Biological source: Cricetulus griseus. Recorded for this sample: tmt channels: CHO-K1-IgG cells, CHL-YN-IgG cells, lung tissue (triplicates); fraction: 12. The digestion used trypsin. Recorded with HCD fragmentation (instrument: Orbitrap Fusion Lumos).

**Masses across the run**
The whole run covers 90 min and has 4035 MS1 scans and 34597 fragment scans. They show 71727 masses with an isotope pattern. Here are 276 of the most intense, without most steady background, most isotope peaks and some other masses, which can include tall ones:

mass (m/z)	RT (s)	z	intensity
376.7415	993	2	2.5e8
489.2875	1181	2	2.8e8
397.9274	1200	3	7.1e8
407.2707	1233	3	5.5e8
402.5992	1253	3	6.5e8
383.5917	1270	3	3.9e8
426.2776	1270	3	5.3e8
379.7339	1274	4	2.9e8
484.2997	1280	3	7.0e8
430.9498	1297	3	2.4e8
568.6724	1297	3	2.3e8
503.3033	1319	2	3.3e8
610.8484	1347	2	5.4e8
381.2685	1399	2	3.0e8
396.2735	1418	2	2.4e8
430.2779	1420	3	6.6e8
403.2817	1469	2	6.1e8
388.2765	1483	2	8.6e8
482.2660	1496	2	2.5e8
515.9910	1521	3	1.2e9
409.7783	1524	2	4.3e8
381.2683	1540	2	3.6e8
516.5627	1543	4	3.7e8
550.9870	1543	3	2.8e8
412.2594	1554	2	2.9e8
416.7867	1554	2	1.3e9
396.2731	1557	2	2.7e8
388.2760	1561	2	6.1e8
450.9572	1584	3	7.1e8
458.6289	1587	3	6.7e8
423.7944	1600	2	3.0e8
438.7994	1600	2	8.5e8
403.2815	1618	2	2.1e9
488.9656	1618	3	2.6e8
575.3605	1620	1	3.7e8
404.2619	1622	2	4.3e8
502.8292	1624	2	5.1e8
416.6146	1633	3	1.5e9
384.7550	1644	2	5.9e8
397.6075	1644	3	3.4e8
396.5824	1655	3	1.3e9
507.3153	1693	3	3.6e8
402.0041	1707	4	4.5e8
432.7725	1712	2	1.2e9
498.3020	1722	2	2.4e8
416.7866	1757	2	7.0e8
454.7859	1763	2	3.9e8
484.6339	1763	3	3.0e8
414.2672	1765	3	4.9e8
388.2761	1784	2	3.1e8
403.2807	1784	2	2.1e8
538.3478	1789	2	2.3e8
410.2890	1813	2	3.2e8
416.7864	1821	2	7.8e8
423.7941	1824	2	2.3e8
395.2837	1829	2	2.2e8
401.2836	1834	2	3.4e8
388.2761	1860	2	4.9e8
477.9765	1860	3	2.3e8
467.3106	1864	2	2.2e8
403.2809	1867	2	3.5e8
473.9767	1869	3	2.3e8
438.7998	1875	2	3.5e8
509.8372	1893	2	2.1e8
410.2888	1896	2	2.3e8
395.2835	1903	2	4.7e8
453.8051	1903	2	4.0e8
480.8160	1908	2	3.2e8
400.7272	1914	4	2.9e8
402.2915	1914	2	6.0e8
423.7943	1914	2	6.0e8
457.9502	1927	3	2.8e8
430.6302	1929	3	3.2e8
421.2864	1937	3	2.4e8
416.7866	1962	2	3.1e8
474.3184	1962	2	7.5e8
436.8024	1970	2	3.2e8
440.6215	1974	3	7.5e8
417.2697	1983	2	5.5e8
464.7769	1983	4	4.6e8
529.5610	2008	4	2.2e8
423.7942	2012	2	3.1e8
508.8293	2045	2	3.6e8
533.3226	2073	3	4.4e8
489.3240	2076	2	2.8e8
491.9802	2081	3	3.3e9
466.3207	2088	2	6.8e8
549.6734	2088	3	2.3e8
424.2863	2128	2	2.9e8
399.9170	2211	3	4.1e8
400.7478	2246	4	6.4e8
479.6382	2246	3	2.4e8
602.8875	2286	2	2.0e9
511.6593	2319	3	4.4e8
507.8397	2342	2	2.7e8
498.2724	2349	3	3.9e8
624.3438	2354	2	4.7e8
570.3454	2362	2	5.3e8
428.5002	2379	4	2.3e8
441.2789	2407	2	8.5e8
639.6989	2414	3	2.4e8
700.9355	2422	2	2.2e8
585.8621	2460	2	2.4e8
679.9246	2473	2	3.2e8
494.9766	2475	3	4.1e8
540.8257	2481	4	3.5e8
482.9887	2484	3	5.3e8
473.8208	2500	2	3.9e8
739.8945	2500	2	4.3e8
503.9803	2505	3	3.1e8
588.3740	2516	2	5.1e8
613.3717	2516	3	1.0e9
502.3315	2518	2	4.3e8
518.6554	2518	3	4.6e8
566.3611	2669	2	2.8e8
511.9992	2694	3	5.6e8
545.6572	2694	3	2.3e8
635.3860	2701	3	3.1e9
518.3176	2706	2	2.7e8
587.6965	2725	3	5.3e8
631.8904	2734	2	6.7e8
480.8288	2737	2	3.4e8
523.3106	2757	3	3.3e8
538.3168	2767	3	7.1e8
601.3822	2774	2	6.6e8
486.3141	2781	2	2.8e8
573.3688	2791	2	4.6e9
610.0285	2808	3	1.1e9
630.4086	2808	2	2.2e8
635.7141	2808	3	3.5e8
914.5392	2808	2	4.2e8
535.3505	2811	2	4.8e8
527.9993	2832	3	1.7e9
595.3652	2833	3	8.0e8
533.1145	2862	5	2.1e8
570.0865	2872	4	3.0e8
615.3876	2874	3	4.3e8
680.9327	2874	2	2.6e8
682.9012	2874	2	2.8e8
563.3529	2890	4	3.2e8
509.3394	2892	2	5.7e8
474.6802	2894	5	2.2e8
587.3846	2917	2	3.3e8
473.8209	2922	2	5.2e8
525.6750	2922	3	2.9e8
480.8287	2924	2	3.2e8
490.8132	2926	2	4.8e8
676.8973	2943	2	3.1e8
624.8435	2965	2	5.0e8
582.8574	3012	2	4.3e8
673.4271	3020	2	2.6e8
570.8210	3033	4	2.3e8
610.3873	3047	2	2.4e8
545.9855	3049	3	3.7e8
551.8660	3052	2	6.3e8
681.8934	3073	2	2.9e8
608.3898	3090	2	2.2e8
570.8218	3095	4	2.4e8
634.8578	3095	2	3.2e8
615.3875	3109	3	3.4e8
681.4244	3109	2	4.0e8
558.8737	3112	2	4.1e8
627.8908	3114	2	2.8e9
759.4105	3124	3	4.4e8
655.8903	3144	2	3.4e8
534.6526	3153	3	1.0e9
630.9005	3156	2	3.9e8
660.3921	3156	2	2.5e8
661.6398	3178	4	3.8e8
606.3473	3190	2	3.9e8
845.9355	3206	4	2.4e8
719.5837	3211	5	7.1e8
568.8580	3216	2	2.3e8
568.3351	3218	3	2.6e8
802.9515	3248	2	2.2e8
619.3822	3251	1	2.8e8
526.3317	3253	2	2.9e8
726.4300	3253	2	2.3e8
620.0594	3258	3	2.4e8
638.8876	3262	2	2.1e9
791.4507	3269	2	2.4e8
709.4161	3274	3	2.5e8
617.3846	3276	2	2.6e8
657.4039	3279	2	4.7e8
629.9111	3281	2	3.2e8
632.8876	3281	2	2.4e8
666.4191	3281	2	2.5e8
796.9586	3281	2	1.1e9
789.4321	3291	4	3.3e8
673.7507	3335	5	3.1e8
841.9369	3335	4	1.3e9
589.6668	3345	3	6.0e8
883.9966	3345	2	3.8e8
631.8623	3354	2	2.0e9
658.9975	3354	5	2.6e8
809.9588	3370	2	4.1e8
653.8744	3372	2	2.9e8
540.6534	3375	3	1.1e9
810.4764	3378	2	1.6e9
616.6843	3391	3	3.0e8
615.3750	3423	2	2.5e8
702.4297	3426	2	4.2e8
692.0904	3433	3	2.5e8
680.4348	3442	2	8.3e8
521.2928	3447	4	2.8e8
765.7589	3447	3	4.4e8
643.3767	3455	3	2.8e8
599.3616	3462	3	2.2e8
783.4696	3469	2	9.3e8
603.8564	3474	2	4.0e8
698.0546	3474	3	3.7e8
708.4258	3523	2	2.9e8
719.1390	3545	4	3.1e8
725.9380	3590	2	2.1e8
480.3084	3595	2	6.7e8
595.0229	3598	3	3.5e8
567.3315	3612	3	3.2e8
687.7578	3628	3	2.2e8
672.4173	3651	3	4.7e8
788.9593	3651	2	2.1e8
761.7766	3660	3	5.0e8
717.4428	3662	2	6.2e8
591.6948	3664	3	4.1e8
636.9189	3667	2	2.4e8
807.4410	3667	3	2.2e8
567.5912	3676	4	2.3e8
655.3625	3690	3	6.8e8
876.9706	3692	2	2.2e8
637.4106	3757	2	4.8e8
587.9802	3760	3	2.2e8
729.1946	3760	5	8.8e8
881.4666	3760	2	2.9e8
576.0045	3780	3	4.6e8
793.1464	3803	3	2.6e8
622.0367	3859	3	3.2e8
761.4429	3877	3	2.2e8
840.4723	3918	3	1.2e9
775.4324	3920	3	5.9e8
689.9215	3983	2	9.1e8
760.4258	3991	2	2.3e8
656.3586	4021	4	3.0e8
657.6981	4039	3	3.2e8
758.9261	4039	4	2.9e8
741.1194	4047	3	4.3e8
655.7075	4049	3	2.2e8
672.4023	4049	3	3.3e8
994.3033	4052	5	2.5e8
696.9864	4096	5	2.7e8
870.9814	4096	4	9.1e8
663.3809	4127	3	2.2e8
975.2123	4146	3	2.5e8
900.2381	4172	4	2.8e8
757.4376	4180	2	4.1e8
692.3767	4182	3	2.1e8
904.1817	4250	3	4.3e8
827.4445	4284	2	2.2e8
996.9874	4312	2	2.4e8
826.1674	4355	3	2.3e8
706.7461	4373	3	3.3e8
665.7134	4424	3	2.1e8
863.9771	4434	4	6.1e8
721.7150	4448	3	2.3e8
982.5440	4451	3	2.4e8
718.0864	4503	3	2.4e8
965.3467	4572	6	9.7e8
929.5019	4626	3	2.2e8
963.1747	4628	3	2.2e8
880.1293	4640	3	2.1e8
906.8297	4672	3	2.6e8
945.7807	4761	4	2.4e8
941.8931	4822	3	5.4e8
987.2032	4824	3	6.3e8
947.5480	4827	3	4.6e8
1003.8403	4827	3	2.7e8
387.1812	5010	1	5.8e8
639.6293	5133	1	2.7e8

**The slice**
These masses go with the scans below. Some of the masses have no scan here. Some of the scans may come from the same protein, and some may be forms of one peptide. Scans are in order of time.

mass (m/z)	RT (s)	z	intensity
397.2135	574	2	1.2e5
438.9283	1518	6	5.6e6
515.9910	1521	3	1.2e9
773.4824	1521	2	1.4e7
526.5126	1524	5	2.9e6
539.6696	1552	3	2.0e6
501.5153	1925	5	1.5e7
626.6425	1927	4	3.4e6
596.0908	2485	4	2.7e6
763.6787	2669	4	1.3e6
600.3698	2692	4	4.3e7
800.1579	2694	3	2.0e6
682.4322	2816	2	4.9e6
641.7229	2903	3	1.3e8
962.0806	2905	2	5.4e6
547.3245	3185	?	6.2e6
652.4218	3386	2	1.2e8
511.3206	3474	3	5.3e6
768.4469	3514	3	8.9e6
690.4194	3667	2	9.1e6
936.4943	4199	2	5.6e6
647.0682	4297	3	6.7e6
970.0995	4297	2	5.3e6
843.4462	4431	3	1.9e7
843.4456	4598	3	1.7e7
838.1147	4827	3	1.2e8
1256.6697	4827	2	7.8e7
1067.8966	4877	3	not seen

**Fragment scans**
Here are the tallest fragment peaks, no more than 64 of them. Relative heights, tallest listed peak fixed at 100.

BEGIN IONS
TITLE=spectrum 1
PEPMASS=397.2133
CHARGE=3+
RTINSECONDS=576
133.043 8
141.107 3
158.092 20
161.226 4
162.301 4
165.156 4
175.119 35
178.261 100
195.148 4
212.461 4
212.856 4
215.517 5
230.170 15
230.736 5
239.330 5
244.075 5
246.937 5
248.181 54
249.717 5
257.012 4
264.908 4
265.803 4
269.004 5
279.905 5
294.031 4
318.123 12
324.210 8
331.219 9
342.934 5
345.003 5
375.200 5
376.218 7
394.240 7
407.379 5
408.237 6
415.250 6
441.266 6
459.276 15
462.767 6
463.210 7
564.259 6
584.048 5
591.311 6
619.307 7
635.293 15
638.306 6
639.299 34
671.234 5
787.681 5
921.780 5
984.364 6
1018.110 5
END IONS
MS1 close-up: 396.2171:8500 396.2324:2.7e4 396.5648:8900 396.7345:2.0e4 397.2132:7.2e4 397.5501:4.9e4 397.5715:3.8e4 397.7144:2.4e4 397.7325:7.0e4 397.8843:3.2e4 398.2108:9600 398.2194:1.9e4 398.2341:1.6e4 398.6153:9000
Interpretation: not identified

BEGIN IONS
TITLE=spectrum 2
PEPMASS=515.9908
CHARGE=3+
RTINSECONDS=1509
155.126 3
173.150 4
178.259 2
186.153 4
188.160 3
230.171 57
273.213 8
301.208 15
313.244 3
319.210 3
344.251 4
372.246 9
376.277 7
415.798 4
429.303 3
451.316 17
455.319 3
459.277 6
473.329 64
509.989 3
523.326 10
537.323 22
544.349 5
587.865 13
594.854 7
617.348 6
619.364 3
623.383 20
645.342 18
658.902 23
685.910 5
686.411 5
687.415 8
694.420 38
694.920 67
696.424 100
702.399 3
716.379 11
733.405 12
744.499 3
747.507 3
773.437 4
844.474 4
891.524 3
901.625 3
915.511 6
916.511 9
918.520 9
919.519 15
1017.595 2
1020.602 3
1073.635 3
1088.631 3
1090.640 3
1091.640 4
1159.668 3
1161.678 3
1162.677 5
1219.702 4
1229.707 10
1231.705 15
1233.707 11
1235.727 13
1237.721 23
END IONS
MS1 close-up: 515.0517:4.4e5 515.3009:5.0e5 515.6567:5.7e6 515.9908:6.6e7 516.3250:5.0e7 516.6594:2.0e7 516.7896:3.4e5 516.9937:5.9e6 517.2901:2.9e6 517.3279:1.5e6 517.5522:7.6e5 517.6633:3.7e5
Interpretation: (+229.16)-AASGEAK(+229.16)PK(+229.16)
Posterior probability: 0.99
What each peak is: 376.277 is y1, 473.329 is y2, 415.798 is y3^2, 901.625 is y4, 451.316 is y4^2, 544.349 is y6^2, 587.865 is y7^2, 623.383 is y8^2, 301.208 is b1, 372.246 is b2, 459.277 is b3, 645.342 is b5, 716.379 is b6, 1073.635 is b7, 537.323 is b7^2, 455.319 is y2-H2O, 273.213 is a1, 344.251 is a2, 617.348 is a5, 509.989 is p-H2O^3, 230.171 is whole tag

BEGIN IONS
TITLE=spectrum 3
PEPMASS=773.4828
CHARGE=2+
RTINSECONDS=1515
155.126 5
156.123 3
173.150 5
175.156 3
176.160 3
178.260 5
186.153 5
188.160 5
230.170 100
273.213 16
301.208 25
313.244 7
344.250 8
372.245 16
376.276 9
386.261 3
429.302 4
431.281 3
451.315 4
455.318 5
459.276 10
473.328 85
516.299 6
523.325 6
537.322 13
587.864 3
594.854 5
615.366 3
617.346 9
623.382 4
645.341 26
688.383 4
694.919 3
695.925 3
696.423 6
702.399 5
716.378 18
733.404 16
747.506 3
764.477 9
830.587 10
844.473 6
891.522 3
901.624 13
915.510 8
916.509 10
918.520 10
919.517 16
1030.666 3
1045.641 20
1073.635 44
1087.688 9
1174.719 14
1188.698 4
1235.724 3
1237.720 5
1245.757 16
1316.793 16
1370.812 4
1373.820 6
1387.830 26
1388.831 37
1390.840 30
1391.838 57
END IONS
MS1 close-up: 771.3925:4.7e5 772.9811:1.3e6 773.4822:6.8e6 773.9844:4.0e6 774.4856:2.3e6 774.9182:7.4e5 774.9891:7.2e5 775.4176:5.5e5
The same neutral mass as scan 2, at another charge and at about the same time. Recurring here: that scan's b7, b7^2, y1, y2, y4, y4^2, y7^2 and y8^2.
Interpretation: (+229.16)-AASGEAK(+229.16)PK(+229.16)
Posterior probability: 0.99
What each peak is: 376.276 is y1, 473.328 is y2, 830.587 is y3, 901.624 is y4, 451.315 is y4^2, 1030.666 is y5, 1087.688 is y6, 1174.719 is y7, 587.864 is y7^2, 1245.757 is y8, 623.382 is y8^2, 301.208 is b1, 372.245 is b2, 459.276 is b3, 516.299 is b4, 645.341 is b5, 716.378 is b6, 1073.635 is b7, 537.322 is b7^2, 455.318 is y2-H2O, 273.213 is a1, 344.250 is a2, 431.281 is a3, 617.346 is a5, 688.383 is a6, 1045.641 is a7, 764.477 is p-H2O^2, 429.302 is internal AK(+229.16), 615.366 is internal GEAK(+229.16), 230.170 is whole tag

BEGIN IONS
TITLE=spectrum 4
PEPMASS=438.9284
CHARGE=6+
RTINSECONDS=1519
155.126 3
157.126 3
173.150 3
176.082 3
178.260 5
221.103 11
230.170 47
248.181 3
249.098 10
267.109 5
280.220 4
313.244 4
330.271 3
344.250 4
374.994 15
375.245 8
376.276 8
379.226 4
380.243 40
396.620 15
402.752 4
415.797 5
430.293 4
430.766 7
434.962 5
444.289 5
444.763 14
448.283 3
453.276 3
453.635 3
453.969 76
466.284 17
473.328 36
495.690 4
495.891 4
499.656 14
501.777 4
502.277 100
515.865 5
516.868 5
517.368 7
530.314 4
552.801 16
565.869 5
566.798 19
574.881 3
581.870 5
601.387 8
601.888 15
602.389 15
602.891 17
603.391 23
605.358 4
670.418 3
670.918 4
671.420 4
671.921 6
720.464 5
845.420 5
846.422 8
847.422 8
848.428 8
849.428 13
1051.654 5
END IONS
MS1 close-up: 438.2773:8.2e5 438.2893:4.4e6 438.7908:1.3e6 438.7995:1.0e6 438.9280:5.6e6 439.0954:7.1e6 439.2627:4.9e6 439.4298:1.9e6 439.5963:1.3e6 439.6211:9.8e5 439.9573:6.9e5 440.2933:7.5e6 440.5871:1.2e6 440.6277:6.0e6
Interpretation: (+229.16)-K(+229.16)GDEDEHGDK(+229.16)K(+229.16)PK(+229.16)
Posterior probability: 0.99
What each peak is: 376.276 is y1, 473.328 is y2, 415.797 is y3^2, 396.620 is y4^3, 434.962 is y5^3, 453.969 is y6^3, 499.656 is y7^3, 380.243 is b3^2, 444.763 is b4^2, 502.277 is b5^2, 566.798 is b6^2, 249.098 is internal EH-H2O, 267.109 is internal EH, 530.314 is internal GDK(+229.16), 230.170 is whole tag

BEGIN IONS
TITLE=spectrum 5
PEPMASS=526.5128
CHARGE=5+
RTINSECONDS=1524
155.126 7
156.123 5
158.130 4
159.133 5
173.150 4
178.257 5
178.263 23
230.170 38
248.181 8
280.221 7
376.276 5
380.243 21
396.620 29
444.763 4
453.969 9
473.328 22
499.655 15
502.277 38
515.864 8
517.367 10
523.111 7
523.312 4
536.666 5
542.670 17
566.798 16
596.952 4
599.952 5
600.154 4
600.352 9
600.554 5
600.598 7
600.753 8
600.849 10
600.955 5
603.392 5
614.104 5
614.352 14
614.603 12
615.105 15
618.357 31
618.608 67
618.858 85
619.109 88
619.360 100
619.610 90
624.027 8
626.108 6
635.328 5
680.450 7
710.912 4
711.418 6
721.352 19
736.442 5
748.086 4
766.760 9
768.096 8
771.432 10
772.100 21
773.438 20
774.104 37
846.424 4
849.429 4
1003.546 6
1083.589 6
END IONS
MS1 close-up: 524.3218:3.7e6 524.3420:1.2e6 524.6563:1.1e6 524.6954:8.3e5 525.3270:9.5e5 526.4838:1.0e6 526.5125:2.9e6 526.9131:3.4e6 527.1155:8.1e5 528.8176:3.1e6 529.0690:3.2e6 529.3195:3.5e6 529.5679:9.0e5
Same neutral mass as scan 4, in a different charge state and at about the same time. Recurring here: scan 4's b4^2, b5^2, b6^2, y1, y2, y4^3, y6^3 and y7^3.
Interpretation: (+229.16)-K(+229.16)GDEDEHGDK(+229.16)K(+229.16)PK(+229.16)
Posterior probability: 0.99
What each peak is: 376.276 is y1, 473.328 is y2, 396.620 is y4^3, 680.450 is y6^2, 453.969 is y6^3, 499.655 is y7^3, 542.670 is y8^3, 624.027 is y10^3, 380.243 is b3^2, 444.763 is b4^2, 1003.546 is b5, 502.277 is b5^2, 566.798 is b6^2, 635.328 is b7^2, 721.352 is b9^2, 523.111 is p-NH3^5, 230.170 is whole tag, 523.312 is p-NH3^5 iso1

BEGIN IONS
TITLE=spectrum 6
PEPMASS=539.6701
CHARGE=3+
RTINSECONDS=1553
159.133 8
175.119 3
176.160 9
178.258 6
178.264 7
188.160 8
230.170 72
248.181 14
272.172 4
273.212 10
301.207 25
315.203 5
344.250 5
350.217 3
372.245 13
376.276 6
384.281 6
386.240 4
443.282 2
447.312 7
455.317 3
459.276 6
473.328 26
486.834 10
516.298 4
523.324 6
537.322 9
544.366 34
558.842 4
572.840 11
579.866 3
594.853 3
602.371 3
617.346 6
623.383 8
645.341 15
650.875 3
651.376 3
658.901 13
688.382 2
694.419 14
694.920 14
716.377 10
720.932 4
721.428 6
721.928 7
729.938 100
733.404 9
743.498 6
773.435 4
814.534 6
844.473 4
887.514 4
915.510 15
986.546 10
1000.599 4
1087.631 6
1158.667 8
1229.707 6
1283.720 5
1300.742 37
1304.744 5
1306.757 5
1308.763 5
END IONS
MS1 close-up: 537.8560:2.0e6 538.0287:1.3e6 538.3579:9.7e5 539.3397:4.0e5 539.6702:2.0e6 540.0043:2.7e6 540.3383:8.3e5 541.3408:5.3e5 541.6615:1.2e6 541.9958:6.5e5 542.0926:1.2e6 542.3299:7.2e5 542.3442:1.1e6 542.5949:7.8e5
Compared with scan 3, the neutral mass is about 71.04 Da heavier. Shared peaks include that scan's b1, b2, b3, b4, b5, b6 and b7^2. Moved by the same mass, divided by the ion's charge: scan 3's y1 to 447.312 (y2 here), y2 to 544.366 (y3 here), y4^2 to 486.834 (y5^2 here), y7^2 to 623.383 (y8^2 here), y8^2 to 658.901 (y9^2 here).
Interpretation: (+229.16)-AASGEAK(+229.16)PK(+229.16)A
Posterior probability: 0.99
What each peak is: 447.312 is y2, 544.366 is y3, 486.834 is y5^2, 579.866 is y7^2, 623.383 is y8^2, 658.901 is y9^2, 301.207 is b1, 372.245 is b2, 459.276 is b3, 516.298 is b4, 645.341 is b5, 716.377 is b6, 537.322 is b7^2, 273.212 is a1, 344.250 is a2, 617.346 is a5, 688.382 is a6, 230.170 is whole tag

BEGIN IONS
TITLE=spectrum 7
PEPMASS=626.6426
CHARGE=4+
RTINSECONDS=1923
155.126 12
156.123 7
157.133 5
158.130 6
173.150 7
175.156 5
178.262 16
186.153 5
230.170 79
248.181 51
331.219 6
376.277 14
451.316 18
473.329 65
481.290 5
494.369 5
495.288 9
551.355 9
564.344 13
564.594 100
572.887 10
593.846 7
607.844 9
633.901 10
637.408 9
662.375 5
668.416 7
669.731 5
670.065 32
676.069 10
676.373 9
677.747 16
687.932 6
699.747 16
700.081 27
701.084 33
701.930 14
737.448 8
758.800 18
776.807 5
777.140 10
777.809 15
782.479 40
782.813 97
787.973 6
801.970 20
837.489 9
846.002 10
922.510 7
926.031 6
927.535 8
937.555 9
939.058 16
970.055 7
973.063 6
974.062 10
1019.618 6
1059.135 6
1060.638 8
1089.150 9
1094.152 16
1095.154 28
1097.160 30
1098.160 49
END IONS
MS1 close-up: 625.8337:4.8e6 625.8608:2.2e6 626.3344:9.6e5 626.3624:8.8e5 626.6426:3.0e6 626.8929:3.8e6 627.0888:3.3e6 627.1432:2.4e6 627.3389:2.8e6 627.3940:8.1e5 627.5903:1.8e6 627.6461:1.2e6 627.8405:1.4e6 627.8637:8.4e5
Interpretation: (+229.16)-K(+229.16)K(+229.16)AEEEAEAK(+229.16)PK(+229.16)
Posterior probability: 0.99
What each peak is: 376.277 is y1, 473.329 is y2, 451.316 is y4^2, 551.355 is y6^2, 572.887 is b4^2, 637.408 is b5^2, 701.930 is b6^2, 737.448 is b7^2, 801.970 is b8^2, 837.489 is b9^2, 677.747 is b10^3, 230.170 is whole tag

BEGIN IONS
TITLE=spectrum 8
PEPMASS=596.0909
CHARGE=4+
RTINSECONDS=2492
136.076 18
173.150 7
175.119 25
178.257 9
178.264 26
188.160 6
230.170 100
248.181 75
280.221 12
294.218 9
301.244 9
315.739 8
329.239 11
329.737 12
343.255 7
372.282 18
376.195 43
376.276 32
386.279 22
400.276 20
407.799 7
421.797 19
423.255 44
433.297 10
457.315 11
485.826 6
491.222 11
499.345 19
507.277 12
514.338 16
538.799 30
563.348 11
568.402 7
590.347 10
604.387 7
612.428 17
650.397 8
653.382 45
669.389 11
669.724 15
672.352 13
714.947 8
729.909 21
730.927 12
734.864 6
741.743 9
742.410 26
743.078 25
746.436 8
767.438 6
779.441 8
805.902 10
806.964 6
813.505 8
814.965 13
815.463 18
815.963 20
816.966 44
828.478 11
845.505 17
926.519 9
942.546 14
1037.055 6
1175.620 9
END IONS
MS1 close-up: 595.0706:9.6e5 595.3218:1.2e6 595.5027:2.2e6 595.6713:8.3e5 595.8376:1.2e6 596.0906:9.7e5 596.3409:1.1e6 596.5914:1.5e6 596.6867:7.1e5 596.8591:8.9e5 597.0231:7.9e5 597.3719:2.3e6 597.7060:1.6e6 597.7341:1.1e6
Interpretation: (+229.16)-K(+229.16)ALAAGGYDVEK(+229.16)N(+0.98)NSR
Posterior probability: 0.98
What each peak is: 175.119 is y1, 376.195 is y3, 491.222 is y4, 538.799 is y7^2, 734.864 is y11^2, 805.902 is y13^2, 294.218 is b1^2, 329.737 is b2^2, 386.279 is b3^2, 421.797 is b4^2, 457.315 is b5^2, 485.826 is b6^2, 514.338 is b7^2, 653.382 is b9^2, 767.438 is b11^2, 669.389 is b13^3, 136.076 is Imm-Y, 230.170 is whole tag, 669.724 is b13^3 iso1

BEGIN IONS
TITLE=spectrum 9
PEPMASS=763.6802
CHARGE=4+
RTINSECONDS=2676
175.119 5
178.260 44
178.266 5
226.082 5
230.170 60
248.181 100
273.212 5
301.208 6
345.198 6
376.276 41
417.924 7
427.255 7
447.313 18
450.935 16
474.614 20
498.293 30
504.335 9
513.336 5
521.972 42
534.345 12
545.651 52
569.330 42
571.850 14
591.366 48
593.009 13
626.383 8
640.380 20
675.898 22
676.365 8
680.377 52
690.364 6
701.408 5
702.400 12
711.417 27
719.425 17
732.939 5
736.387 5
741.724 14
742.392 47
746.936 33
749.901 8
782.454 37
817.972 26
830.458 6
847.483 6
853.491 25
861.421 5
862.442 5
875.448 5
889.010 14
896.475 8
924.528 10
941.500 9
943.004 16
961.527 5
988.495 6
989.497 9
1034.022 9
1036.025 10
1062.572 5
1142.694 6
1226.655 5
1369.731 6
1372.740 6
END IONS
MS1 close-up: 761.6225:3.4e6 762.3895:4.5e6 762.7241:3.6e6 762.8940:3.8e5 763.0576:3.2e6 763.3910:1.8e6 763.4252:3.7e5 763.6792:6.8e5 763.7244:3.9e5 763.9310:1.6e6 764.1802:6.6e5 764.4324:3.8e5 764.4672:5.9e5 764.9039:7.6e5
Interpretation: (+229.16)-DK(+229.16)LAQQHAAAAAAAAAATNQQGSAK(+229.16)
Posterior probability: 0.99
What each peak is: 376.276 is y1, 447.313 is y2, 534.345 is y3, 591.366 is y4, 719.425 is y5, 847.483 is y6, 961.527 is y7, 1062.572 is y8, 345.198 is b1, 1142.694 is b6, 571.850 is b6^2, 640.380 is b7^2, 427.255 is b7^3, 675.898 is b8^2, 450.935 is b8^3, 711.417 is b9^2, 474.614 is b9^3, 746.936 is b10^2, 498.293 is b10^3, 782.454 is b11^2, 521.972 is b11^3, 817.972 is b12^2, 545.651 is b12^3, 853.491 is b13^2, 569.330 is b13^3, 889.010 is b14^2, 593.009 is b14^3, 924.528 is b15^2, 701.408 is y5-H2O, 702.400 is y5-NH3, 830.458 is y6-NH3, 736.387 is y14-NH3^2, 230.170 is whole tag

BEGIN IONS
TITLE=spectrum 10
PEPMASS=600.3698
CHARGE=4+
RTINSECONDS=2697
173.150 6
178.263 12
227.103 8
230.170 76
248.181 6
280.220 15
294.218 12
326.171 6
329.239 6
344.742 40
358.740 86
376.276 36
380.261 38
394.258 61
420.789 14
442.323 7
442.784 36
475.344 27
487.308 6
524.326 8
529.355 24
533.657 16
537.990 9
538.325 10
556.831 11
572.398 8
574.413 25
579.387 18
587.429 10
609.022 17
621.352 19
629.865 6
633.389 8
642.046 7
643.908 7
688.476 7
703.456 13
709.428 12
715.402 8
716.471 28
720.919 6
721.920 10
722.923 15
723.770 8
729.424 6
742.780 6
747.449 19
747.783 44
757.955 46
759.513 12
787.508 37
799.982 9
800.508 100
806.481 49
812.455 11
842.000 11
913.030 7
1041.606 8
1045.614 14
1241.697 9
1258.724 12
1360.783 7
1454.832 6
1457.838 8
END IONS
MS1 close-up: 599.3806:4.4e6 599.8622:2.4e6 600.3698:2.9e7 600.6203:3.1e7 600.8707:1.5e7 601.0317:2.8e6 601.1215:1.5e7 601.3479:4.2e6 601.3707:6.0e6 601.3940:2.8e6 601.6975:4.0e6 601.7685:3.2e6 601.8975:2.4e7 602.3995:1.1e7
Interpretation: (+229.16)-K(+229.16)EAPPMEK(+229.16)PEVVK(+229.16)
Posterior probability: 0.99
What each peak is: 376.276 is y1, 475.344 is y2, 574.413 is y3, 703.456 is y4, 800.508 is y5, 579.387 is y6^2, 643.908 is y7^2, 709.428 is y8^2, 757.955 is y9^2, 806.481 is y10^2, 537.990 is y10^3, 842.000 is y11^2, 587.429 is b1, 294.218 is b1^2, 716.471 is b2, 358.740 is b2^2, 787.508 is b3, 394.258 is b3^2, 442.784 is b4^2, 556.831 is b6^2, 1241.697 is b7, 621.352 is b7^2, 799.982 is b8^2, 533.657 is b8^3, 913.030 is b10^2, 609.022 is b10^3, 642.046 is b11^3, 688.476 is a2, 759.513 is a3, 227.103 is internal PE, 326.171 is internal PEV, 487.308 is internal EK(+229.16), 715.402 is internal PMEK(+229.16), 812.455 is internal PPMEK(+229.16), 230.170 is whole tag, 538.325 is y10^3 iso1

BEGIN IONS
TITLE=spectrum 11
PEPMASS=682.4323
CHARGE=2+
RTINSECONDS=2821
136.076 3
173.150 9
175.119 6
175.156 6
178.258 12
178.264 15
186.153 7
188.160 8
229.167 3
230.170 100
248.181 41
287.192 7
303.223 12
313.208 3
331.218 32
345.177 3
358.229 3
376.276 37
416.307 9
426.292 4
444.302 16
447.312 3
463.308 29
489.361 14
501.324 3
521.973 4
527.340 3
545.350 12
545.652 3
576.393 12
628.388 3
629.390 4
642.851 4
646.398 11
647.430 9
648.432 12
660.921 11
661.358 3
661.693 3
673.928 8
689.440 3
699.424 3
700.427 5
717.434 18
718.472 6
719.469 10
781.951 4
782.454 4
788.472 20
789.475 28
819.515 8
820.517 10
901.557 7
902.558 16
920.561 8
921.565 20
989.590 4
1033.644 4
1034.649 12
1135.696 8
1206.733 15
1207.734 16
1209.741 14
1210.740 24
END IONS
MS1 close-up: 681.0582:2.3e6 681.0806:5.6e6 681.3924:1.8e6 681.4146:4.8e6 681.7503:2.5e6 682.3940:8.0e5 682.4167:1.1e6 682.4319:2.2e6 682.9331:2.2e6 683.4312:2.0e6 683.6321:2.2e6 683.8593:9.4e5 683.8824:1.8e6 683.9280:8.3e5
Interpretation: (+229.16)-TITTAAISK(+229.16)
Posterior probability: 0.99
What each peak is: 376.276 is y1, 463.308 is y2, 576.393 is y3, 647.430 is y4, 718.472 is y5, 819.515 is y6, 920.561 is y7, 1033.644 is y8, 331.218 is b1, 444.302 is b2, 545.350 is b3, 646.398 is b4, 717.434 is b5, 788.472 is b6, 901.557 is b7, 902.558 is y7-H2O, 426.292 is b2-H2O, 527.340 is b3-H2O, 628.388 is b4-H2O, 699.424 is b5-H2O, 303.223 is a1, 416.307 is a2, 689.440 is a5, 345.177 is internal TTAA, 230.170 is whole tag

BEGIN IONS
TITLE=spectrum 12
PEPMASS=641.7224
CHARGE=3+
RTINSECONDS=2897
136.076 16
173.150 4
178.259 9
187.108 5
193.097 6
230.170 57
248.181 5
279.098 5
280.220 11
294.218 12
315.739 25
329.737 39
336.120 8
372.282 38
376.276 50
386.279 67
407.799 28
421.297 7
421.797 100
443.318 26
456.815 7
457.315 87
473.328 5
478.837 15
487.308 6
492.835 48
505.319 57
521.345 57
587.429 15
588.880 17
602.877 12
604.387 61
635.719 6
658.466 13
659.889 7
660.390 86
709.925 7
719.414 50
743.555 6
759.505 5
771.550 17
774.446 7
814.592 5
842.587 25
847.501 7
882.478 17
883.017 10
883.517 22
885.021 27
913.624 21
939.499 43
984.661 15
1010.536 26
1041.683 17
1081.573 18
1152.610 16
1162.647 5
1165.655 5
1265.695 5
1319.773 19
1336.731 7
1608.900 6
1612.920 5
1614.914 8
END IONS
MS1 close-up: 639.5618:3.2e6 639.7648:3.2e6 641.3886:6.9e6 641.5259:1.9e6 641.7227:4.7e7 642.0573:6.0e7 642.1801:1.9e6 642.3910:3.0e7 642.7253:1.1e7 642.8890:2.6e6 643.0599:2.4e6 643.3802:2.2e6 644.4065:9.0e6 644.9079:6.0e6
Interpretation: (+229.16)-K(+229.16)ALAAAGYDVEK(+229.16)
Posterior probability: 0.99
What each peak is: 376.276 is y1, 505.319 is y2, 604.387 is y3, 719.414 is y4, 882.478 is y5, 939.499 is y6, 1010.536 is y7, 1081.573 is y8, 1152.610 is y9, 1265.695 is y10, 1336.731 is y11, 587.429 is b1, 294.218 is b1^2, 658.466 is b2, 329.737 is b2^2, 771.550 is b3, 386.279 is b3^2, 842.587 is b4, 421.797 is b4^2, 913.624 is b5, 457.315 is b5^2, 984.661 is b6, 492.835 is b6^2, 1041.683 is b7, 521.345 is b7^2, 602.877 is b8^2, 1319.773 is b9, 660.390 is b9^2, 709.925 is b10^2, 774.446 is b11^2, 487.308 is y2-H2O, 743.555 is a3, 814.592 is a4, 635.719 is p-H2O^3, 279.098 is internal YD, 336.120 is internal GYD, 136.076 is Imm-Y, 230.170 is whole tag

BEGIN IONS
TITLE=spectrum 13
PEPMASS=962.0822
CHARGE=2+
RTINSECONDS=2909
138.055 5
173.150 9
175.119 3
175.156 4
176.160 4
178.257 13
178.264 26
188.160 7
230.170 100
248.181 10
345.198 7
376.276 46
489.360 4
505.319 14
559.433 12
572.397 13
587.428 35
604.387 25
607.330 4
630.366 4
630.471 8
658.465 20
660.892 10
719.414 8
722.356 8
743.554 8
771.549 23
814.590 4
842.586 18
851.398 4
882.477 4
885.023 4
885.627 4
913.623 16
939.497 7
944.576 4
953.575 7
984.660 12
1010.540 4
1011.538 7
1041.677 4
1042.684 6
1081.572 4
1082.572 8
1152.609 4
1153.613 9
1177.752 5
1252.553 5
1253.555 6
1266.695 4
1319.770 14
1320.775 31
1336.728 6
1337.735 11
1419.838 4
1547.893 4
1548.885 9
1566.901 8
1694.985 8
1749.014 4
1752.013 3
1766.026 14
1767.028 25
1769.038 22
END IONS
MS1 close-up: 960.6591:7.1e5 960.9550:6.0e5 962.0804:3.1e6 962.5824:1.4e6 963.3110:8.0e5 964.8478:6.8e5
The same neutral mass as scan 12, in a different charge state and at about the same time. Recurring here: scan 12's y3, y4, y5, y6, y7, y8, y9 and y11.
Interpretation: (+229.16)-K(+229.16)ALAAAGYDVEK(+229.16)
Posterior probability: 0.99
What each peak is: 376.276 is y1, 505.319 is y2, 604.387 is y3, 719.414 is y4, 882.477 is y5, 939.497 is y6, 1010.540 is y7, 1081.572 is y8, 1152.609 is y9, 1336.728 is y11, 587.428 is b1, 658.465 is b2, 771.549 is b3, 842.586 is b4, 913.623 is b5, 984.660 is b6, 1041.677 is b7, 1319.770 is b9, 1547.893 is b11, 559.433 is a1, 630.471 is a2, 743.554 is a3, 814.590 is a4, 885.627 is a5, 953.575 is p-NH3^2, 230.170 is whole tag

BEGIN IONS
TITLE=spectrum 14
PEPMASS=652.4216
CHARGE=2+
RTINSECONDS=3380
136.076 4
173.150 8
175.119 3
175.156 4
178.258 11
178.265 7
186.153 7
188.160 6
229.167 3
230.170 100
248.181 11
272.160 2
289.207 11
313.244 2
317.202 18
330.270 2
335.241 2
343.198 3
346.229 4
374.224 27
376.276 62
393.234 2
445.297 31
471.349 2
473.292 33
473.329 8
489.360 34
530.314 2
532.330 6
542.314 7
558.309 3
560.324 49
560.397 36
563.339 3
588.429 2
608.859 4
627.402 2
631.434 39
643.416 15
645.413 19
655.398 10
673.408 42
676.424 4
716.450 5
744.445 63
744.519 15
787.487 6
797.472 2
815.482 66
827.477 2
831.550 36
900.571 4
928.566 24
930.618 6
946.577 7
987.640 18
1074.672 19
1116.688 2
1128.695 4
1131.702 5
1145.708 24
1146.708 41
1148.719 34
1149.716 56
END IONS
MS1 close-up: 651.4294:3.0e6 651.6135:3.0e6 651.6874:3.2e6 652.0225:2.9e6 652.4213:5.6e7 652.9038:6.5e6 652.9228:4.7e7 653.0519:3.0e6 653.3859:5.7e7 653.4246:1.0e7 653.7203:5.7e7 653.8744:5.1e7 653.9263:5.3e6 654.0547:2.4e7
Interpretation: (+229.16)-SGVSLAALK(+229.16)
Posterior probability: 0.99
What each peak is: 376.276 is y1, 489.360 is y2, 560.397 is y3, 631.434 is y4, 744.519 is y5, 831.550 is y6, 930.618 is y7, 987.640 is y8, 317.202 is b1, 374.224 is b2, 473.292 is b3, 560.324 is b4, 673.408 is b5, 744.445 is b6, 815.482 is b7, 928.566 is b8, 471.349 is y2-H2O, 542.314 is b4-H2O, 655.398 is b5-H2O, 797.472 is b7-H2O, 289.207 is a1, 346.229 is a2, 445.297 is a3, 532.330 is a4, 645.413 is a5, 716.450 is a6, 787.487 is a7, 900.571 is a8, 643.416 is p-H2O^2, 272.160 is internal SLA, 343.198 is internal SLAA, 230.170 is whole tag

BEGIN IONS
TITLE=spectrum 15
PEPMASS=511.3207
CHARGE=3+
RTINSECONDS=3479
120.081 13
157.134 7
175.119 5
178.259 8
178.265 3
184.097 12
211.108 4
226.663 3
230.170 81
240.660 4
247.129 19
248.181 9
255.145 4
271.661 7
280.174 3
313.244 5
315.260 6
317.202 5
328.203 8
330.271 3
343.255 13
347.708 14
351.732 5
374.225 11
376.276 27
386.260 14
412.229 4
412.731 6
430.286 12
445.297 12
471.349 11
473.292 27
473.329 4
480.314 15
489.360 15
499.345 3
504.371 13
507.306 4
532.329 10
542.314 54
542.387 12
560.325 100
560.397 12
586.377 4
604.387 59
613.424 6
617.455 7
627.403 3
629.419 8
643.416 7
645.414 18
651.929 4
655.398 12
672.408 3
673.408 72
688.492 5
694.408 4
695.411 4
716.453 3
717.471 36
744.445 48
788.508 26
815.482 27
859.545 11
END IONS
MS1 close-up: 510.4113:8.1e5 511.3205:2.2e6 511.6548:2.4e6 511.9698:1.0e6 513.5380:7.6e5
Relative to scan 14, the neutral mass is about 228.11 Da heavier. Shared peaks include that scan's b1, b2, b3, b4, b5, b6, b7 and y1. Moved by the same mass: that scan's y2 to 717.471 (y3 here), y3 to 788.508 (y4 here), y4 to 859.545 (y5 here).
Interpretation: (+229.16)-SGVSLAALK(+100.02)K(+229.16)
Posterior probability: 0.90
What each peak is: 376.276 is y1, 604.387 is y2, 717.471 is y3, 788.508 is y4, 859.545 is y5, 317.202 is b1, 374.225 is b2, 473.292 is b3, 560.325 is b4, 673.408 is b5, 744.445 is b6, 815.482 is b7, 586.377 is y2-H2O, 542.314 is b4-H2O, 655.398 is b5-H2O, 445.297 is a3, 532.329 is a4, 645.414 is a5, 716.453 is a6, 230.170 is whole tag

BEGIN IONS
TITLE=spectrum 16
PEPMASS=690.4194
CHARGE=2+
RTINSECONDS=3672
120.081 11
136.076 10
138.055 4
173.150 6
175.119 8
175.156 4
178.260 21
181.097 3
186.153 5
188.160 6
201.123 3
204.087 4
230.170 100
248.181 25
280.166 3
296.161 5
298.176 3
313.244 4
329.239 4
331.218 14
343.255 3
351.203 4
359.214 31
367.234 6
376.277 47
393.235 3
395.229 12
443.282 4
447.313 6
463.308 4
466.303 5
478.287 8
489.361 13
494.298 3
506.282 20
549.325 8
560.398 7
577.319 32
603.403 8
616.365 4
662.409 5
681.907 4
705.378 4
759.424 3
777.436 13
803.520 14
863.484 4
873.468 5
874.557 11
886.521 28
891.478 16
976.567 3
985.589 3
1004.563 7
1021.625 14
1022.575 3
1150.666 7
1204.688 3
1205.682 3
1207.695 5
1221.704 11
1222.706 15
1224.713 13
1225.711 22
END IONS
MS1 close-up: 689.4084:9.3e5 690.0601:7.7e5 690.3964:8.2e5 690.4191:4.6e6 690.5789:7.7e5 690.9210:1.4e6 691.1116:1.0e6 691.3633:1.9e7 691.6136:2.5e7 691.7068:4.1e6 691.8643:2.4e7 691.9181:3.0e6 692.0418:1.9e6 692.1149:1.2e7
Interpretation: (+229.16)-EFALSNLK(+229.16)
Posterior probability: 0.99
What each peak is: 376.277 is y1, 489.361 is y2, 603.403 is y3, 803.520 is y5, 874.557 is y6, 1021.625 is y7, 359.214 is b1, 506.282 is b2, 577.319 is b3, 777.436 is b5, 891.478 is b6, 1004.563 is b7, 759.424 is b5-H2O, 873.468 is b6-H2O, 331.218 is a1, 478.287 is a2, 549.325 is a3, 863.484 is a6, 976.567 is a7, 681.907 is p-NH3^2, 201.123 is internal LS, 120.081 is Imm-F, 230.170 is whole tag

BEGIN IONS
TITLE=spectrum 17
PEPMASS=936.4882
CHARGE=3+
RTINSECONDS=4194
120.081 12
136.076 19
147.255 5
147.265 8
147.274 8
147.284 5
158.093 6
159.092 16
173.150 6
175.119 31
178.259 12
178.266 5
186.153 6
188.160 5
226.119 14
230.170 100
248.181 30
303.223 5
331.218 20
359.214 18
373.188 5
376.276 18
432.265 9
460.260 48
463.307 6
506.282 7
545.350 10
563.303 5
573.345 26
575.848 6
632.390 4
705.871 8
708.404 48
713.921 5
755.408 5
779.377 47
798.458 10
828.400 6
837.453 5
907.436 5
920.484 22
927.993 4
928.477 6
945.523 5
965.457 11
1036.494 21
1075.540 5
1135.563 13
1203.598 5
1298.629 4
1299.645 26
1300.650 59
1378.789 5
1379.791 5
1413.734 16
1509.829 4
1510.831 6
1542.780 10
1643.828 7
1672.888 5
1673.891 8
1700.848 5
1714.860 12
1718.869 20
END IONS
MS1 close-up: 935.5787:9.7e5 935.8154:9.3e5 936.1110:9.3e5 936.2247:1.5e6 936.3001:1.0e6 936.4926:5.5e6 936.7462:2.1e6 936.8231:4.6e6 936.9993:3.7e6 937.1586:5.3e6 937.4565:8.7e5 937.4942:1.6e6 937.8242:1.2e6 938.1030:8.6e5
Interpretation: (+229.16)-EFGTDWAVYMTK(+229.16)PDGTYVIR
Posterior probability: 0.99
What each peak is: 175.119 is y1, 708.404 is y6, 920.484 is y8, 1378.789 is y10, 1509.829 is y11, 1672.888 is y12, 359.214 is b1, 506.282 is b2, 563.303 is b3, 779.377 is b5, 965.457 is b6, 1036.494 is b7, 1135.563 is b8, 1298.629 is b9, 158.093 is y1-NH3, 331.218 is a1, 120.081 is Imm-F, 136.076 is Imm-Y, 159.092 is Imm-W, 230.170 is whole tag, 1379.791 is y10 iso1, 1510.831 is y11 iso1, 1673.891 is y12 iso1
Probably co-isolated: (+229.16)-TELPQFVSYFQQR, charge 2, m/z 936.50; its peaks: 460.260 is b2, 573.345 is b3, 798.458 is b5, 828.400 is y6, 945.523 is b6, 1299.645 is y10

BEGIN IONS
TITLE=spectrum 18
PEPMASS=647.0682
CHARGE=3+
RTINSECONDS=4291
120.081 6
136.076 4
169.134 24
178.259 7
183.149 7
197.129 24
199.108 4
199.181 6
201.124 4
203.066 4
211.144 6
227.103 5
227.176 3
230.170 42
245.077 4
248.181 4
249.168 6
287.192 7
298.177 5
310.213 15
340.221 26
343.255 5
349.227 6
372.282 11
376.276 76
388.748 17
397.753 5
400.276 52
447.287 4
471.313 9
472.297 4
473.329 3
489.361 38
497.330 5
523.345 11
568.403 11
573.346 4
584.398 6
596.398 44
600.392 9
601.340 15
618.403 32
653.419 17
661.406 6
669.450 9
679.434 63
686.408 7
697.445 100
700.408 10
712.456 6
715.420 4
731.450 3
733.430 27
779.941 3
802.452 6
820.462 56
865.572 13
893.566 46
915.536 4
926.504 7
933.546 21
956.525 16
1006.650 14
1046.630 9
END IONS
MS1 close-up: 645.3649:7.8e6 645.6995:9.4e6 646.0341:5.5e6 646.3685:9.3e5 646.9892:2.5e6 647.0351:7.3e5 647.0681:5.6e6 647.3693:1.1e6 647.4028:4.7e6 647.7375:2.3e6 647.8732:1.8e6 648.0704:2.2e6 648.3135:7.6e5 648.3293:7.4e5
Interpretation: (+229.16)-GLPVTPVLLSDELK(+229.16)
Posterior probability: 0.99
What each peak is: 376.276 is y1, 489.361 is y2, 618.403 is y3, 733.430 is y4, 820.462 is y5, 933.546 is y6, 1046.630 is y7, 287.192 is b1, 400.276 is b2, 497.330 is b3, 596.398 is b4, 697.445 is b5, 893.566 is b7, 1006.650 is b8, 600.392 is y3-H2O, 715.420 is y4-H2O, 802.452 is y5-H2O, 915.536 is y6-H2O, 679.434 is b5-H2O, 372.282 is a2, 568.403 is a4, 669.450 is a5, 865.572 is a7, 169.134 is internal PV-CO, 183.149 is internal LP-CO, 197.129 is internal PV, 199.108 is internal TP, 199.181 is internal LL-CO, 201.124 is internal VT, 203.066 is internal SD, 211.144 is internal LP, 227.176 is internal LL, 245.077 is internal DE, 298.177 is internal PVT, 310.213 is internal LPV, 230.170 is whole tag

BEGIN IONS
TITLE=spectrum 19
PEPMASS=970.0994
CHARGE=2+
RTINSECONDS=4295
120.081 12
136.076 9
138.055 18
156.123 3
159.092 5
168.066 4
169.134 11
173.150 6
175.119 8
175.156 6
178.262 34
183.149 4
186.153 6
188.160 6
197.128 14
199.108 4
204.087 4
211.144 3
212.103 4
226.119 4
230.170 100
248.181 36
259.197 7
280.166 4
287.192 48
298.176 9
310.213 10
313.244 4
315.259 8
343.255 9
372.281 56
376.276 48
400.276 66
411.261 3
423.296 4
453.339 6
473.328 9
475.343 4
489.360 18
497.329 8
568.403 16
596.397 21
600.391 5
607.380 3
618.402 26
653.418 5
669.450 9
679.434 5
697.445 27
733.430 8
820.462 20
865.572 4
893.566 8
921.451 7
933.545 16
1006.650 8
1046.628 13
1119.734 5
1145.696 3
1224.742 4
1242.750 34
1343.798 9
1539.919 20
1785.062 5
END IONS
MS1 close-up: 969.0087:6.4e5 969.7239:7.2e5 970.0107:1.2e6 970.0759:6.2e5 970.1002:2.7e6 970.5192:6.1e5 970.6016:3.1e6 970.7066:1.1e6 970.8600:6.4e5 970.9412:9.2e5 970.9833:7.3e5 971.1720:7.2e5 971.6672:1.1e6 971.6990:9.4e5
The same neutral mass as scan 18, in a different charge state and at about the same time. Recurring here: that scan's b8, y1, y2, y3, y4, y5, y6 and y7.
Interpretation: (+229.16)-GLPVTPVLLSDELK(+229.16)
Posterior probability: 0.99
What each peak is: 376.276 is y1, 489.360 is y2, 618.402 is y3, 733.430 is y4, 820.462 is y5, 933.545 is y6, 1046.628 is y7, 1145.696 is y8, 1242.750 is y9, 1343.798 is y10, 1539.919 is y12, 287.192 is b1, 400.276 is b2, 497.329 is b3, 596.397 is b4, 697.445 is b5, 893.566 is b7, 1006.650 is b8, 1119.734 is b9, 600.391 is y3-H2O, 1224.742 is y9-H2O, 679.434 is b5-H2O, 259.197 is a1, 372.281 is a2, 568.403 is a4, 669.450 is a5, 865.572 is a7, 169.134 is internal PV-CO, 183.149 is internal LP-CO, 197.128 is internal PV, 199.108 is internal TP, 211.144 is internal LP, 280.166 is internal PVT-H2O, 298.176 is internal PVT, 310.213 is internal LPV, 411.261 is internal LPVT, 423.296 is internal PVLL, 607.380 is internal PVTPVL, 230.170 is whole tag

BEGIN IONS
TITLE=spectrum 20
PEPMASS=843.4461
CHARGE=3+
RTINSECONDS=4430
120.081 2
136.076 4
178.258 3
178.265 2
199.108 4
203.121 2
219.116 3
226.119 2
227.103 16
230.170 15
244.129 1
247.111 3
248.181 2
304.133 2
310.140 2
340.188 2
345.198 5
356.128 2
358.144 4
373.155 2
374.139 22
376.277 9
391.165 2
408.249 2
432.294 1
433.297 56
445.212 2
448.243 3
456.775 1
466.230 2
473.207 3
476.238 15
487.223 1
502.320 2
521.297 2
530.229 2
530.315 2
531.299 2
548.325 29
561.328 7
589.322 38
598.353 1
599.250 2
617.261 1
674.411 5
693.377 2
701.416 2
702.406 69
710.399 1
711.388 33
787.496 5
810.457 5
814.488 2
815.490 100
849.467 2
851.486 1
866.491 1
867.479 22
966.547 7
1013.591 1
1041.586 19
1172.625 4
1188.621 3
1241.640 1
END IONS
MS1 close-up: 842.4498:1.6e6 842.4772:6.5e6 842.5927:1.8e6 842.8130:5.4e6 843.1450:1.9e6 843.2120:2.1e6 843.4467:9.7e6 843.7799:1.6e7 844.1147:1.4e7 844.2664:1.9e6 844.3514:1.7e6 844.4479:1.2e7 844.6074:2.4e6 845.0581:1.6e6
Interpretation: (+229.16)-DMIILPEM(+15.99)VGSMVGVYN(+0.98)GK(+229.16)
Posterior probability: 0.90
Also possible: (+229.16)-DMIILPEMVGSM(+15.99)VGVYN(+0.98)GK(+229.16) - 0.05
The fragments leave the site open.
What each peak is, taking the likeliest candidate: 376.277 is y1, 433.297 is y2, 548.325 is y3, 711.388 is y4, 810.457 is y5, 867.479 is y6, 966.547 is y7, 1241.640 is y10, 345.198 is b1, 476.238 is b2, 589.322 is b3, 702.406 is b4, 815.490 is b5, 1041.586 is b7, 1188.621 is b8, 530.315 is y3-H2O, 531.299 is y3-NH3, 693.377 is y4-H2O, 448.243 is a2, 561.328 is a3, 674.411 is a4, 787.496 is a5, 1013.591 is a7, 199.108 is internal PE-CO, 219.116 is internal M(+15.99)V-CO, 226.119 is internal VGS-H2O, 227.103 is internal PE, 244.129 is internal VGS, 247.111 is internal M(+15.99)V, 304.133 is internal M(+15.99)VG, 340.188 is internal LPE, 356.128 is internal PEM(+15.99)-H2O, 374.139 is internal PEM(+15.99), 391.165 is internal M(+15.99)VGS, 473.207 is internal PEM(+15.99)V, 487.223 is internal LPEM(+15.99), 530.229 is internal PEM(+15.99)VG, 617.261 is internal PEM(+15.99)VGS, 136.076 is Imm-Y, 230.170 is whole tag

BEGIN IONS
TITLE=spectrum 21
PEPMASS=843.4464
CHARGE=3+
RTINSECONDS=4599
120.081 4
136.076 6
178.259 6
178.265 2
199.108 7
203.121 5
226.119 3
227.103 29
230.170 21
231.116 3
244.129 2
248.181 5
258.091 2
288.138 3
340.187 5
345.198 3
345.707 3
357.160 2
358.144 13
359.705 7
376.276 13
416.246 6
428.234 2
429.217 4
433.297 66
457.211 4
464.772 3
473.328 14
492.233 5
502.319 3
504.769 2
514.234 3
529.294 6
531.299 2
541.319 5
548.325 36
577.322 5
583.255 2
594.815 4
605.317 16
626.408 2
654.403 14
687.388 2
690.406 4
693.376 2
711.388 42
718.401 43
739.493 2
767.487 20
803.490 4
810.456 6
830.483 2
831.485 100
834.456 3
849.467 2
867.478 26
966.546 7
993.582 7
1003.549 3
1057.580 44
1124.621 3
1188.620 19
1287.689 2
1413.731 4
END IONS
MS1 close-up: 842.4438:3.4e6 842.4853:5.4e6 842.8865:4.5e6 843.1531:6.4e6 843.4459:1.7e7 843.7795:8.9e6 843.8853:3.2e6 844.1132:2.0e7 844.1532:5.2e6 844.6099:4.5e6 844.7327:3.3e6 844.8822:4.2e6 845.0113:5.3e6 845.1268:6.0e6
The same precursor as scan 20, but 3 min later. A modification may sit on another residue here, which would move the fragments between the two sites. The peaks in common include that scan's b8, y1, y2, y3, y4, y5, y6 and y7.
Interpretation: (+229.16)-DM(+15.99)IILPEMVGSMVGVYN(+0.98)GK(+229.16)
Posterior probability: 0.99
What each peak is: 376.276 is y1, 433.297 is y2, 548.325 is y3, 711.388 is y4, 810.456 is y5, 867.478 is y6, 966.546 is y7, 345.198 is b1, 492.233 is b2, 605.317 is b3, 718.401 is b4, 831.485 is b5, 1057.580 is b7, 1188.620 is b8, 1287.689 is b9, 531.299 is y3-NH3, 693.376 is y4-H2O, 428.234 is b2-CH4SO, 541.319 is b3-CH4SO, 654.403 is b4-CH4SO, 767.487 is b5-CH4SO, 993.582 is b7-CH4SO, 1124.621 is b8-CH4SO, 1413.731 is b11-H2O, 577.322 is a3, 690.406 is a4, 803.490 is a5, 199.108 is internal PE-CO, 203.121 is internal MV-CO, 226.119 is internal VGS-H2O, 227.103 is internal PE, 231.116 is internal MV, 244.129 is internal VGS, 288.138 is internal MVG, 340.187 is internal LPE, 358.144 is internal PEM, 457.211 is internal PEMV, 514.234 is internal PEMVG, 136.076 is Imm-Y, 230.170 is whole tag

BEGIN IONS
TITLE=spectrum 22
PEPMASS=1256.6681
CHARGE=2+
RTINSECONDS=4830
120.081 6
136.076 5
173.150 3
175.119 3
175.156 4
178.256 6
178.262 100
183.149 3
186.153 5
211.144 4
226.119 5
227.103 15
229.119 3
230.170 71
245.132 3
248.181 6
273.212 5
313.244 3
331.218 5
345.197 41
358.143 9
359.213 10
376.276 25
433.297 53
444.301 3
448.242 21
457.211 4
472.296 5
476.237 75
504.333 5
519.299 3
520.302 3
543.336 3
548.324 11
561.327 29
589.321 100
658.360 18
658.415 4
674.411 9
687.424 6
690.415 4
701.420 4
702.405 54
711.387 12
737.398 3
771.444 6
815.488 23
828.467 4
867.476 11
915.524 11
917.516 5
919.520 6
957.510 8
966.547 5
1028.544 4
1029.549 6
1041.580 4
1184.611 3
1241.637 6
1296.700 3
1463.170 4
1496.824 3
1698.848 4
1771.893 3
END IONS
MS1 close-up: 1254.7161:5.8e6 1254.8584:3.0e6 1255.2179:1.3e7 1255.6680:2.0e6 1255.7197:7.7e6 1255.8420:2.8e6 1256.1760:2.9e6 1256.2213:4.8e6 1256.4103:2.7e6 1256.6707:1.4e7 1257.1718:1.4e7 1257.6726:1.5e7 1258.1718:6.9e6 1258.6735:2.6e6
Relative to scan 20, the neutral mass is about 15.99 Da lighter. Shared peaks include scan 20's b7, y1, y2, y3, y4, y6, y7 and y10.
Interpretation: (+229.16)-DMIILPEMVGSMVGVYN(+0.98)GK(+229.16)
Posterior probability: 0.99
What each peak is: 376.276 is y1, 433.297 is y2, 548.324 is y3, 711.387 is y4, 867.476 is y6, 966.547 is y7, 1184.611 is y9, 1241.637 is y10, 345.197 is b1, 476.237 is b2, 589.321 is b3, 702.405 is b4, 815.488 is b5, 1041.580 is b7, 448.242 is a2, 561.327 is a3, 674.411 is a4, 183.149 is internal LP-CO, 211.144 is internal LP, 227.103 is internal PE, 245.132 is internal MI, 358.143 is internal PEM, 457.211 is internal PEMV, 136.076 is Imm-Y, 230.170 is whole tag

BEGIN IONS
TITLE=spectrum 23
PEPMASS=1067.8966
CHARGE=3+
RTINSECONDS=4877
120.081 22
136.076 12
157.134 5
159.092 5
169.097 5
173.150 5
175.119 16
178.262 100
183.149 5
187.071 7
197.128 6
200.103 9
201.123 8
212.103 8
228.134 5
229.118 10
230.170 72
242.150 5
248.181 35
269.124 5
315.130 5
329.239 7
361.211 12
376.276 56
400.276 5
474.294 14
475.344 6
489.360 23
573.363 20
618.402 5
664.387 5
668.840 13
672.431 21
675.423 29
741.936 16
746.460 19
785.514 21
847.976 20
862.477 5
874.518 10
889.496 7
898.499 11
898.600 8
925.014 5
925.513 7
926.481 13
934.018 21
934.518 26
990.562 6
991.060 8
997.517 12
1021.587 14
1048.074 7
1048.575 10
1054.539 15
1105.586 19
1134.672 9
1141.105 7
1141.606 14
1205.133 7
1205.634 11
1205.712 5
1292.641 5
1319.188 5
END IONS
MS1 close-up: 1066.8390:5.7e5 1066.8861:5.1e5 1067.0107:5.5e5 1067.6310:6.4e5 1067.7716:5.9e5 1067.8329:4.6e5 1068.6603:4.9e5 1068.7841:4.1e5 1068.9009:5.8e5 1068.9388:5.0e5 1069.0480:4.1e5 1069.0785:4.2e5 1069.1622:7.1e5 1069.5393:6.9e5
Interpretation: (+229.16)-VAYTFDAGPNAVIFTLDDTVAEFVAAVR
Posterior probability: 0.90
What each peak is: 175.119 is y1, 862.477 is y8, 1292.641 is y12, 329.239 is b1, 400.276 is b2, 664.387 is b4, 926.481 is b6, 997.517 is b7, 1054.539 is b8, 120.081 is Imm-F, 136.076 is Imm-Y, 230.170 is whole tag

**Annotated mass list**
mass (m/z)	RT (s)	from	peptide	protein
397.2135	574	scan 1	unassigned	-
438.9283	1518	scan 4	(+229.16)-K(+229.16)GDEDEHGDK(+229.16)K(+229.16)PK(+229.16)	Ddx23
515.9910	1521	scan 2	(+229.16)-AASGEAK(+229.16)PK(+229.16)	Histone H2A type 1 (G3HDT6)
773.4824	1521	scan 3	(+229.16)-AASGEAK(+229.16)PK(+229.16)	Histone H2A type 1 (G3HDT6)
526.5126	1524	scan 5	(+229.16)-K(+229.16)GDEDEHGDK(+229.16)K(+229.16)PK(+229.16)	Ddx23
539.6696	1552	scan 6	(+229.16)-AASGEAK(+229.16)PK(+229.16)A	Histone H2A type 1 (G3HDT6)
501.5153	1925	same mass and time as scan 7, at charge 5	(+229.16)-K(+229.16)K(+229.16)AEEEAEAK(+229.16)PK(+229.16)	Ddx23
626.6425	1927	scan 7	(+229.16)-K(+229.16)K(+229.16)AEEEAEAK(+229.16)PK(+229.16)	Ddx23
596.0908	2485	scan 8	(+229.16)-K(+229.16)ALAAGGYDVEK(+229.16)N(+0.98)NSR	a variant or close relative of Histone H2A type 1 (G3HDT6)
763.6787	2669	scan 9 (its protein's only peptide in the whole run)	(+229.16)-DK(+229.16)LAQQHAAAAAAAAAATNQQGSAK(+229.16)	Tbl1xr1 (rests on one peptide)
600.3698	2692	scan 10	(+229.16)-K(+229.16)EAPPMEK(+229.16)PEVVK(+229.16)	Rps15
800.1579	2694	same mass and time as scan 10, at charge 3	(+229.16)-K(+229.16)EAPPMEK(+229.16)PEVVK(+229.16)	Rps15
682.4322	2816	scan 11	(+229.16)-TITTAAISK(+229.16)	Mvd
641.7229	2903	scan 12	(+229.16)-K(+229.16)ALAAAGYDVEK(+229.16)	Histone H2A type 1 (G3HDT6)
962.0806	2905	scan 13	(+229.16)-K(+229.16)ALAAAGYDVEK(+229.16)	Histone H2A type 1 (G3HDT6)
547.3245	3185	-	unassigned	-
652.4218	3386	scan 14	(+229.16)-SGVSLAALK(+229.16)	Histone H2A type 1 (G3HDT6)
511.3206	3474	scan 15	(+229.16)-SGVSLAALK(+100.02)K(+229.16)	Histone H2A type 1 (G3HDT6)
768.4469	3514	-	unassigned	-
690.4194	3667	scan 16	(+229.16)-EFALSNLK(+229.16)	Ddx23
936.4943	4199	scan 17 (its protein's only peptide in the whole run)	(+229.16)-EFGTDWAVYMTK(+229.16)PDGTYVIR	Cda (rests on one peptide)
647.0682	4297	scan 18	(+229.16)-GLPVTPVLLSDELK(+229.16)	Mvd
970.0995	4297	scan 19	(+229.16)-GLPVTPVLLSDELK(+229.16)	Mvd
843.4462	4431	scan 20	(+229.16)-DMIILPEM(+15.99)VGSMVGVYN(+0.98)GK(+229.16) (site uncertain)	Rps15
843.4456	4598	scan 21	(+229.16)-DM(+15.99)IILPEMVGSMVGVYN(+0.98)GK(+229.16)	Rps15
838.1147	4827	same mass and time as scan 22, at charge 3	(+229.16)-DMIILPEMVGSMVGVYN(+0.98)GK(+229.16)	Rps15
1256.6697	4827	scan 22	(+229.16)-DMIILPEMVGSMVGVYN(+0.98)GK(+229.16)	Rps15
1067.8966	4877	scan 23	(+229.16)-VAYTFDAGPNAVIFTLDDTVAEFVAAVR	Mvd

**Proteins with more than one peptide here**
- Scans 2, 3, 6, 8, 12, 13, 14 and 15: 6 peptides of Histone H2A type 1 (I79_008702, G3HDT6) or of its close relatives.
- Scans 4, 5, 7 and 16: 3 peptides of Probable ATP-dependent RNA helicase DDX23 (Ddx23, G3I6K0). These scans cover residues 125-137, 150-161 and 703-710 of its 819 residues.
- Scans 10, 20, 21 and 22: 2 peptides of 40S ribosomal protein S15 (Rps15, A0A8C2LFJ8). These scans cover residues 70-82 and 87-105 of its 150 residues.
- Scans 11, 18, 19 and 23: 3 peptides of Diphosphomevalonate decarboxylase (Mvd, A0A9J7JLG9). These scans cover residues 51-59, 276-303 and 318-331 of its 376 residues.